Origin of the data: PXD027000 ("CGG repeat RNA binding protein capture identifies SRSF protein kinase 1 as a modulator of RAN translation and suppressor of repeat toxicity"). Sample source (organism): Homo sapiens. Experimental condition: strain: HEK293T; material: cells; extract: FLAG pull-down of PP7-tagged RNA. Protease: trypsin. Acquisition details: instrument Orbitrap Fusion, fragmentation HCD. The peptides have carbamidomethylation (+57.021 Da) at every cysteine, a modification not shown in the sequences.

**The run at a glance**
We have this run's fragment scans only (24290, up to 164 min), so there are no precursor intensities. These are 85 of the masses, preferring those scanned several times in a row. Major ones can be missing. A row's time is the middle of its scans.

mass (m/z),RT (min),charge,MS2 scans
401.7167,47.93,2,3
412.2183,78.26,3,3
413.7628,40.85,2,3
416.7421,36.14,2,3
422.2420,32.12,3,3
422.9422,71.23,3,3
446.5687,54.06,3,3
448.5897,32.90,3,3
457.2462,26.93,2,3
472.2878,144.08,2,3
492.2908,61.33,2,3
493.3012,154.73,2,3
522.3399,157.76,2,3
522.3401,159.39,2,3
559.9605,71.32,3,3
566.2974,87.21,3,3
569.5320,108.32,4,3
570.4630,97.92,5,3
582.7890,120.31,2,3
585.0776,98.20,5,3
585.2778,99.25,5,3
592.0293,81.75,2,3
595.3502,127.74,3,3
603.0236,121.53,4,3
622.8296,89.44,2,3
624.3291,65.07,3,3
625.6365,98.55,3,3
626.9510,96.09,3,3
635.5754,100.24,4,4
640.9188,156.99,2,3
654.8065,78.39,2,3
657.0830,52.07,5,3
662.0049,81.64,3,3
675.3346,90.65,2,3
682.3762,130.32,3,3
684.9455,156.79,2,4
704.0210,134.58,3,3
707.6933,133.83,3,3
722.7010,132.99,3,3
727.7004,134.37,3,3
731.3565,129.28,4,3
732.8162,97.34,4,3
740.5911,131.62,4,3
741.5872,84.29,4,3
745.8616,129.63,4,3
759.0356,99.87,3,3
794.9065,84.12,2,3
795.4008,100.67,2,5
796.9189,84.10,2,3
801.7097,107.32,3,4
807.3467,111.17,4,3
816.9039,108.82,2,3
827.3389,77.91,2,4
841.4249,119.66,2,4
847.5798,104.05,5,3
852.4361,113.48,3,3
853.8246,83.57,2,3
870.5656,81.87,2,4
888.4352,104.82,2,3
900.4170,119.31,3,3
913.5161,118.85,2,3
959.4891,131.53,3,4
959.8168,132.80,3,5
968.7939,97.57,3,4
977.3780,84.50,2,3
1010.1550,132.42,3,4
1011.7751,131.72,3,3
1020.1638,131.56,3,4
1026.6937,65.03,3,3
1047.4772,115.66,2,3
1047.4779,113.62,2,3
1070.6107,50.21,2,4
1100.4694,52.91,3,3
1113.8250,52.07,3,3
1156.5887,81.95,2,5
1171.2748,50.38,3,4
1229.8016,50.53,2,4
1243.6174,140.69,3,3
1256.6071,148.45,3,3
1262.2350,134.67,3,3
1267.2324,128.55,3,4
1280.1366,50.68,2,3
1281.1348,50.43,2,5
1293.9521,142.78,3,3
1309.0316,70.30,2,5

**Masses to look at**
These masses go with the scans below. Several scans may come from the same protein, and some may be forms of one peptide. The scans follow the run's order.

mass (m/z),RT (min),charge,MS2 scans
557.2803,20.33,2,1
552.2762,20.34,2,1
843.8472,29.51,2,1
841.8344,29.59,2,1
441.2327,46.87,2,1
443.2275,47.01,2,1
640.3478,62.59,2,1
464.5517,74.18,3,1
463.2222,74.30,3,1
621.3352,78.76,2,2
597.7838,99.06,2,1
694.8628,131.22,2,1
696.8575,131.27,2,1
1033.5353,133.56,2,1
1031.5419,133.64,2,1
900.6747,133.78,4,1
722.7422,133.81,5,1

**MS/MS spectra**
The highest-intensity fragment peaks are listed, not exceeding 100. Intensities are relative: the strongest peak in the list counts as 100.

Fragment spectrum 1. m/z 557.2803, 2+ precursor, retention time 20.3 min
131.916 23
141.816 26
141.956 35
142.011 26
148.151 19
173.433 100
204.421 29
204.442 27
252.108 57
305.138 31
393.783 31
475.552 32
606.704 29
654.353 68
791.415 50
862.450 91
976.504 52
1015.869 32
Peak assignments: 862.450 -> y9, 654.353 -> y7, 252.108 -> b2, 976.504 -> y10, 791.415 -> y8, 305.138 -> b3-H2O
Proposed sequence: HNAHGAGNGLR[Label:13C(6)15N(4)]
Reliability: 90%

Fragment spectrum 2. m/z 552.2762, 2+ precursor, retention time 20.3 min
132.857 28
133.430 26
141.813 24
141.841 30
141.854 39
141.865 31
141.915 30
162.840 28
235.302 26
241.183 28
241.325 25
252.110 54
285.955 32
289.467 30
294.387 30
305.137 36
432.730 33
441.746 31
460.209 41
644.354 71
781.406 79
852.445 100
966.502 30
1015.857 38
Relative to scan 1, the neutral mass is about 10.01 Da lighter. Shared peaks include that scan's b2. Moved by the same mass: that scan's y7 to 644.354, y8 to 781.406, y9 to 852.445, y10 to 966.502.
Peak assignments: 852.445 -> y9, 781.406 -> y8, 644.354 -> y7, 252.110 -> b2, 460.209 -> b4, 305.137 -> b3-H2O, 966.502 -> y10
Proposed sequence: HNAHGAGNGLR
Reliability: 90%

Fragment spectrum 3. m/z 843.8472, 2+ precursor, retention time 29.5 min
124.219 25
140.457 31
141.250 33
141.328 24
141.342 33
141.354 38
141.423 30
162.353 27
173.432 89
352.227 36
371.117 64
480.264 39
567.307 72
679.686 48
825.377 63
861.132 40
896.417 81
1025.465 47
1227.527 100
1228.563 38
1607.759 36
Peak assignments: 1227.527 -> y12, 896.417 -> y9, 567.307 -> y6, 371.117 -> b4-H2O, 825.377 -> y8, 1025.465 -> y10, 480.264 -> y5
Proposed sequence: ESDGASDEAEESGSQGK[Label:2H(4)]
Reliability: 90%

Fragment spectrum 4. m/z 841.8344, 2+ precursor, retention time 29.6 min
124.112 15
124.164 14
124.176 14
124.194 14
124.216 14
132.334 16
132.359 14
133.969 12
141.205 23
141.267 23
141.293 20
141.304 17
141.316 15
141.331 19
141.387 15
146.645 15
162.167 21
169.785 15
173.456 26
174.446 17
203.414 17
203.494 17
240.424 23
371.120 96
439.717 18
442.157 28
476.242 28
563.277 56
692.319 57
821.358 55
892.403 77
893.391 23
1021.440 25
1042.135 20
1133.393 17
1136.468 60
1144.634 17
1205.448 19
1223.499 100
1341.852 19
Compared with scan 3, the neutral mass is about 4.03 Da lighter. Moved by the same mass: scan 3's y5 to 476.242, y6 to 563.277, y8 to 821.358, y9 to 892.403, y10 to 1021.440.
Peak assignments: 1223.499 -> y12, 371.120 -> b4-H2O, 892.403 -> y9, 1136.468 -> y11, 692.319 -> y7, 563.277 -> y6, 821.358 -> y8, 476.242 -> y5, 442.157 -> b5-H2O, 1021.440 -> y10
Proposed sequence: ESDGASDEAEESGSQGK
Reliability: 99%

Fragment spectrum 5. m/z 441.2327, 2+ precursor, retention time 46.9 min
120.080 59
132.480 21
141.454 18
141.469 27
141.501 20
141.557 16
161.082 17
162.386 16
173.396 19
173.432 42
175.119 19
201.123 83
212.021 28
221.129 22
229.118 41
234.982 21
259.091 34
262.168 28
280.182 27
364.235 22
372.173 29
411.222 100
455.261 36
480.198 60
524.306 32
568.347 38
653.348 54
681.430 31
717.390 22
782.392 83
Peak assignments: 411.222 -> y3, 782.392 -> y6, 201.123 -> a2, 653.348 -> y5, 229.118 -> b2, 259.091 -> internal-EE, 524.306 -> y4, 262.168 -> y2-H2O, 280.182 -> y2
Proposed sequence: VEEIMEK[Label:2H(4)]
Reliability: 99%

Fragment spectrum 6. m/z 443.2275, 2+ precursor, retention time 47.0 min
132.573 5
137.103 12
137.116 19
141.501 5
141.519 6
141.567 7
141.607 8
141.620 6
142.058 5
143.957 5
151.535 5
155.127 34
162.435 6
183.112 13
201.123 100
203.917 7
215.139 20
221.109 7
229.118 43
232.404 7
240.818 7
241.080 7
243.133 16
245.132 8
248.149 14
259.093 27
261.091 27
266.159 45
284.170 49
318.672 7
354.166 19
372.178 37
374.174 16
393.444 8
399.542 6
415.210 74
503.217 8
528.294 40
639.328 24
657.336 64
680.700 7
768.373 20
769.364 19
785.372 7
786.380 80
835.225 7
Relative to scan 5, this peptide measures about 3.99 Da heavier. Shared peaks include that scan's b2. Shifted by that mass: that scan's y2 to 284.170, y3 to 415.210, y4 to 528.294, y5 to 657.336, y6 to 786.380.
Peak assignments: 201.123 -> a2, 786.380 -> y6, 415.210 -> y3, 657.336 -> y5, 284.170 -> y2, 266.159 -> y2-H2O, 229.118 -> b2, 528.294 -> y4, 372.178 -> internal-EEI, 155.127 -> y1, 259.093 -> internal-EE, 261.091 -> internal-ME, 639.328 -> y5-H2O, 768.373 -> y6-H2O, 215.139 -> internal-EI-CO, 137.116 -> y1-H2O, 354.166 -> internal-EEI-H2O, 374.174 -> internal-EIM, 243.133 -> internal-EI, 503.217 -> internal-EEIM, 245.132 -> internal-IM, 241.080 -> internal-EE-H2O
Proposed sequence: VEEIMEK[Label:13C(6)15N(2)]
Reliability: 99%

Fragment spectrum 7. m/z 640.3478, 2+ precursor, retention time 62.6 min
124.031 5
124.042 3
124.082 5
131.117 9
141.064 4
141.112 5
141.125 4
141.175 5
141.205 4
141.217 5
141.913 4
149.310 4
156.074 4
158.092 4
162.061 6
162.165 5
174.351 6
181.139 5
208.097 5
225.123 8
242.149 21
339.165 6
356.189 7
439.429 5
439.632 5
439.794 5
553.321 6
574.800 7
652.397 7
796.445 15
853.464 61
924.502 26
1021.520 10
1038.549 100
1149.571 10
Peak assignments: 1038.549 -> y10, 853.464 -> y8, 924.502 -> y9, 242.149 -> b2, 796.445 -> y7, 1021.520 -> y10-NH3, 1149.571 -> y11-NH3, 225.123 -> b2-NH3, 652.397 -> y5, 574.800 -> y11-H2O 2+, 356.189 -> b3, 339.165 -> b3-NH3, 553.321 -> y4, 181.139 -> y1
Proposed sequence: IQNAGGSVMIQR[Label:13C(6)]
Reliability: 99%

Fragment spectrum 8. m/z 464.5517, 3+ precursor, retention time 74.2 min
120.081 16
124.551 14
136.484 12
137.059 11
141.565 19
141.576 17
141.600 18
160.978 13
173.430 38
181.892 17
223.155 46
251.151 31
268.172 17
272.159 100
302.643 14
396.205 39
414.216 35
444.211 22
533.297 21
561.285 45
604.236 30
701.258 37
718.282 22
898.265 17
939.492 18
Peak assignments: 272.159 -> y2, 223.155 -> a2, 561.285 -> b4, 396.205 -> b3-H2O, 701.258 -> y6-NH3, 414.216 -> b3, 251.151 -> b2, 604.236 -> y5, 718.282 -> y6, 444.211 -> y4, 120.081 -> F immonium
Proposed sequence: HIYFINCGDSR[Label:13C(6)15N(4)]
Reliability: 99%

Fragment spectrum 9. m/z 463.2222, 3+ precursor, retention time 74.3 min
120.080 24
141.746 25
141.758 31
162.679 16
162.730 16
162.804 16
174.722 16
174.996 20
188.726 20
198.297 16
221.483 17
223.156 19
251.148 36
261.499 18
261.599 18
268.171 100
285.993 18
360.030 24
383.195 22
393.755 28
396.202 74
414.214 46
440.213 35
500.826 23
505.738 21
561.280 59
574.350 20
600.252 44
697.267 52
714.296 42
Compared with scan 8, this peptide measures about 3.99 Da lighter. Recurring here: scan 8's b2, b3 and b4. Moved by the same mass: scan 8's y2 to 268.171, y4 to 440.213, y5 to 600.252, y6 to 714.296.
Peak assignments: 268.171 -> y2, 396.202 -> b3-H2O, 561.280 -> b4, 697.267 -> y6-NH3, 414.214 -> b3, 600.252 -> y5, 714.296 -> y6, 251.148 -> b2, 440.213 -> y4, 120.080 -> F immonium, 383.195 -> y3, 223.156 -> a2
Proposed sequence: HIYFINCGDSR[Label:13C(6)]
Reliability: 99%

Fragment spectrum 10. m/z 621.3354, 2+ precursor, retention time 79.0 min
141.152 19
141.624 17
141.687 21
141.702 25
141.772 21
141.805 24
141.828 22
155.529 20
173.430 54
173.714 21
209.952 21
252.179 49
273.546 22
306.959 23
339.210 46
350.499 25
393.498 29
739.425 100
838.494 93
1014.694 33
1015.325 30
Peak assignments: 739.425 -> y7, 838.494 -> y8, 252.179 -> y2, 339.210 -> y3
Proposed sequence: SGSTAVGVMISPK[Label:13C(6)15N(2)]
Reliability: 85%
Other candidates: another sequence or form (15%)

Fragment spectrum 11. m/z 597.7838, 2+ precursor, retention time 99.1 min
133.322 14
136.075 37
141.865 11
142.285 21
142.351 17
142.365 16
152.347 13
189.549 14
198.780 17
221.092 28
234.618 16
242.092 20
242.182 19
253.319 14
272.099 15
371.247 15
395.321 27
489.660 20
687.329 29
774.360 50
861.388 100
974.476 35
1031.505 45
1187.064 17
Peak assignments: 861.388 -> y7, 774.360 -> y6, 1031.505 -> y9, 136.075 -> Y immonium, 974.476 -> y8, 687.329 -> y5, 221.092 -> b2
Proposed sequence: YGLSSMQGWR[Label:13C(6)15N(4)]
Reliability: 99%

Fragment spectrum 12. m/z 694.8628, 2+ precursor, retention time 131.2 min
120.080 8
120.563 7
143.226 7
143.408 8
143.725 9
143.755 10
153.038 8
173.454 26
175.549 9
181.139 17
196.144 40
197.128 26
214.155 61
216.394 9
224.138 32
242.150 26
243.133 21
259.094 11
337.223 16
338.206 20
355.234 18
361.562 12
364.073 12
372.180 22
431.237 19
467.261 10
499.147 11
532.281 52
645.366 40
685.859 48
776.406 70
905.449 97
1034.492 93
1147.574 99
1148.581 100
Peak assignments: 1148.581 -> y9 isotope, 1147.574 -> y9, 905.449 -> y7, 1034.492 -> y8, 776.406 -> y6, 214.155 -> a2, 532.281 -> y4, 685.859 -> precursor-H2O 2+, 645.366 -> y5, 224.138 -> b2-H2O, 242.150 -> b2, 372.180 -> internal-LEE, 243.133 -> internal-LE, 338.206 -> b3-NH3, 431.237 -> y3, 355.234 -> b3, 181.139 -> y1, 337.223 -> b3-H2O, 259.094 -> internal-EE
Proposed sequence: QLLEEMLTSYR[Label:13C(6)]
Reliability: 99%

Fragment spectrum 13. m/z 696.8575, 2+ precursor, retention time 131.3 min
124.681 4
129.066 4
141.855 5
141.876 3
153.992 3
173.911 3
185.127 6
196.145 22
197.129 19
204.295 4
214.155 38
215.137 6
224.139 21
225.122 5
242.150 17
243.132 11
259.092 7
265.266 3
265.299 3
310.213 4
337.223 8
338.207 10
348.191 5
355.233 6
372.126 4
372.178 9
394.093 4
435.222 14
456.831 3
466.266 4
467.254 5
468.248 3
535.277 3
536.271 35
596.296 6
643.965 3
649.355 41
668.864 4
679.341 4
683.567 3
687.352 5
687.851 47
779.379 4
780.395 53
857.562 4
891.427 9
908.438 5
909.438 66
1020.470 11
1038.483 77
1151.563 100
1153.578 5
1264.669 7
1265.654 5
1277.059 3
Compared with scan 12, this peptide measures about 3.99 Da heavier. Shared peaks include that scan's b2 and b3. Moved by the same mass: that scan's y1 to 185.127, y3 to 435.222, y4 to 536.271, y5 to 649.355, y6 to 780.395.
Peak assignments: 1151.563 -> y9, 1038.483 -> y8, 909.438 -> y7, 780.395 -> y6, 687.851 -> precursor-H2O 2+, 649.355 -> y5, 214.155 -> a2, 536.271 -> y4, 224.139 -> b2-H2O, 197.129 -> internal-LT-H2O, 242.150 -> b2, 435.222 -> y3, 1020.470 -> y8-H2O, 243.132 -> internal-LE, 338.207 -> b3-NH3, 891.427 -> y7-H2O, 372.178 -> internal-LEE, 337.223 -> b3-H2O, 259.092 -> internal-EE, 355.233 -> b3, 185.127 -> y1, 215.137 -> internal-LT, 596.296 -> b5-NH3, 467.254 -> b4-NH3, 225.122 -> b2-NH3, 348.191 -> y2, 466.266 -> b4-H2O
Proposed sequence: QLLEEMLTSYR[Label:13C(6)15N(4)]
Reliability: 99%

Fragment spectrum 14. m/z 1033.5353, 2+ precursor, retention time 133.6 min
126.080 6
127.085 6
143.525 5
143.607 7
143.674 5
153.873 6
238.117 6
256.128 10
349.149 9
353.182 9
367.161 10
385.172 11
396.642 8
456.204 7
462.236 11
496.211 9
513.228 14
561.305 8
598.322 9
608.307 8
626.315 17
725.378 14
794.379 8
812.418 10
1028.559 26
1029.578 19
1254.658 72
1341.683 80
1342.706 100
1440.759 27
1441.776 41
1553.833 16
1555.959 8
Peak assignments: 1341.683 -> y11, 1254.658 -> y10, 1440.759 -> y12, 1028.559 -> y8, 626.315 -> b6, 1553.833 -> y13, 725.378 -> b7, 513.228 -> b5, 385.172 -> b4, 367.161 -> b4-H2O, 812.418 -> b8, 256.128 -> b3, 598.322 -> a6, 496.211 -> b5-NH3, 608.307 -> b6-H2O, 456.204 -> internal-PTEQ, 127.085 -> a2, 238.117 -> b3-H2O
Proposed sequence: GPTEQLVSPEPEVYEILR[Label:13C(6)15N(4)]
Reliability: 90%

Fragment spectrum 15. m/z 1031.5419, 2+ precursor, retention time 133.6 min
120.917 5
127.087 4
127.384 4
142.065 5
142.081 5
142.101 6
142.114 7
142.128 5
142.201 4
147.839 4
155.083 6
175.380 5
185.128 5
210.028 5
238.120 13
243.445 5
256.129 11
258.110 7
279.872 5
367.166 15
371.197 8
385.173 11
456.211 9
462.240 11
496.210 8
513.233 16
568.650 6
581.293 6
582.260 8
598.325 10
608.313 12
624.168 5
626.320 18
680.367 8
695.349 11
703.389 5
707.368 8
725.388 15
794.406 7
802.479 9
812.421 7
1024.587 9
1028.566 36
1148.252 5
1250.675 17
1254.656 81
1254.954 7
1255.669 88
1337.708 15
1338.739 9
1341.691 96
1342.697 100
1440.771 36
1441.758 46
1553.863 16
Compared with scan 14, the neutral mass is about 3.99 Da lighter. Recurring here: scan 14's b3, b4, b5, b6, b7 and b8. Moved by the same mass: that scan's y8 to 1024.587, y10 to 1250.675, y11 to 1337.708.
Peak assignments: 626.320 -> b6, 1250.675 -> y10, 513.233 -> b5, 725.388 -> b7, 367.166 -> b4-H2O, 1337.708 -> y11, 238.120 -> b3-H2O, 608.313 -> b6-H2O, 256.129 -> b3, 385.173 -> b4, 598.325 -> a6, 1024.587 -> y8, 456.211 -> internal-PTEQ, 496.210 -> b5-NH3, 371.197 -> internal-EQL, 707.368 -> b7-H2O, 812.421 -> b8, 794.406 -> b8-H2O, 155.083 -> b2, 127.087 -> a2
Proposed sequence: GPTEQLVSPEPEVYEILR[Label:13C(6)]
Reliability: 90%

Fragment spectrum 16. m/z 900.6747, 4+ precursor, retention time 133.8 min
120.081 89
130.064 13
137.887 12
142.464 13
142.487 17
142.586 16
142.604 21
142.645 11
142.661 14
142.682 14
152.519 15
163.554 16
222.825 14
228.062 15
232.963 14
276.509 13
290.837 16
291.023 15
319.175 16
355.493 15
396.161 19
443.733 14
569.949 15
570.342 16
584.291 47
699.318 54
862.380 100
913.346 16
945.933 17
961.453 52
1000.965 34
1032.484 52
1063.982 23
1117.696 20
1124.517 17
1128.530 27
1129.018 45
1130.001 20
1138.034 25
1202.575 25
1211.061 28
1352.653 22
Peak assignments: 862.380 -> y8, 120.081 -> F immonium, 699.318 -> y7, 961.453 -> y9, 1032.484 -> y10, 584.291 -> y6, 1000.965 -> b19 2+, 1211.061 -> b22 2+, 1128.530 -> b21-H2O 2+, 1352.653 -> b13, 1124.517 -> y20 2+, 319.175 -> y3
Proposed sequence: VEMEDAHTAVVGIPHGLEDWSFFAVYDGHAGSR
Reliability: 90%

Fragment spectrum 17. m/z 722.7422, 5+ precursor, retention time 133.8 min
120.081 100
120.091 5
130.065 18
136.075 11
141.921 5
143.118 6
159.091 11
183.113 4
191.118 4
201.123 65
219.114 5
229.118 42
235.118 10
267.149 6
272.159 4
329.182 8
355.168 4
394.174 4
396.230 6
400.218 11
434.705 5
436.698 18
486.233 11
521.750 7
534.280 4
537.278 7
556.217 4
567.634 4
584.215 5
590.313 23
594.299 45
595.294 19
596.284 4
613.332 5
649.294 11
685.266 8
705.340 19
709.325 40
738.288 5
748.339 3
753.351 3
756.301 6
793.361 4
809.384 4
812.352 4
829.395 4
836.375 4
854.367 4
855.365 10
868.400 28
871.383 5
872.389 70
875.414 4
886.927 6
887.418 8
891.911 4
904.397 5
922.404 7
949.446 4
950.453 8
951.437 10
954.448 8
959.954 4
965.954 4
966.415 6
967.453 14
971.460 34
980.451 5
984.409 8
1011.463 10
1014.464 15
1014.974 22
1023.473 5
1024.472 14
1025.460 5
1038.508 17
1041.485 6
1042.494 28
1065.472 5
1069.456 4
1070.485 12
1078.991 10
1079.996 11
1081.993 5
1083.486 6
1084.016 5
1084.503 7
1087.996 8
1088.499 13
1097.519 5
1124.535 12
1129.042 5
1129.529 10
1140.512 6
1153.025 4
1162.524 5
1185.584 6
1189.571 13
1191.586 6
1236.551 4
Compared with scan 16, this peptide measures about 10.00 Da heavier. Moved by the same mass: that scan's y3 to 329.182, y6 to 594.299, y7 to 709.325, y8 to 872.389, y9 to 971.460.
Peak assignments: 120.081 -> F immonium, 872.389 -> y8, 201.123 -> a2, 594.299 -> y6, 229.118 -> b2, 709.325 -> y7, 971.460 -> y9, 1042.494 -> y10, 436.698 -> y8 2+, 1189.571 -> y11, 400.218 -> y4, 649.294 -> internal-PHGLED, 136.075 -> Y immonium, 486.233 -> y9 2+, 159.091 -> W immonium, 235.118 -> internal-PH, 1129.529 -> y20 2+, 855.365 -> y8-NH3, 329.182 -> y3, 984.409 -> b9, 537.278 -> y5, 521.750 -> y10 2+, 1083.486 -> b10, 1065.472 -> b10-H2O, 219.114 -> internal-FA, 1025.460 -> y10-NH3, 191.118 -> internal-FA-CO, 355.168 -> y7 2+, 272.159 -> y2, 753.351 -> y20 3+
Proposed sequence: VEMEDAHTAVVGIPHGLEDWSFFAVYDGHAGSR[Label:13C(6)15N(4)]
Reliability: 90%

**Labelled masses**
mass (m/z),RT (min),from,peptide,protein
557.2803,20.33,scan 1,HNAHGAGNGLR[Label:13C(6)15N(4)],PPM1B
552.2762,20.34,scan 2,HNAHGAGNGLR,PPM1B
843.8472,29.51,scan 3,ESDGASDEAEESGSQGK[Label:2H(4)],PPM1B
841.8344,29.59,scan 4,ESDGASDEAEESGSQGK,PPM1B
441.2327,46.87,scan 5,VEEIMEK[Label:2H(4)],PPM1B
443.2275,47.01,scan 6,VEEIMEK[Label:13C(6)15N(2)],PPM1B
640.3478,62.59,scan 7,IQNAGGSVMIQR[Label:13C(6)],PPM1B (or a close relative)
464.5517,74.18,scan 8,HIYFINCGDSR[Label:13C(6)15N(4)],PPM1B
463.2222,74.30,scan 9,HIYFINCGDSR[Label:13C(6)],PPM1B
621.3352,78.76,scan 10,SGSTAVGVMISPK[Label:13C(6)15N(2)],PPM1B
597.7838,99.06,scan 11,YGLSSMQGWR[Label:13C(6)15N(4)],PPM1B (or a close relative)
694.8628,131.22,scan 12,QLLEEMLTSYR[Label:13C(6)],PPM1B
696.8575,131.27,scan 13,QLLEEMLTSYR[Label:13C(6)15N(4)],PPM1B
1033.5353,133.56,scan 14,GPTEQLVSPEPEVYEILR[Label:13C(6)15N(4)],PPM1B
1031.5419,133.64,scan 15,GPTEQLVSPEPEVYEILR[Label:13C(6)],PPM1B
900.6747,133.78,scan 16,VEMEDAHTAVVGIPHGLEDWSFFAVYDGHAGSR,PPM1B
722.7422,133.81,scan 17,VEMEDAHTAVVGIPHGLEDWSFFAVYDGHAGSR[Label:13C(6)15N(4)],PPM1B

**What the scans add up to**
- Scans 1, 2, 3, 4, 5, 6, 7, 8, 9, 10, 11, 12, 13, 14, 15, 16 and 17: 10 peptides of Protein phosphatase 1B (PPM1B, O75688). These scans cover residues 13-66, 130-153, 180-191, 214-231, 320-326, 375-391 and 409-419 of its 479 residues. 2 of the peptides could also come from a close relative.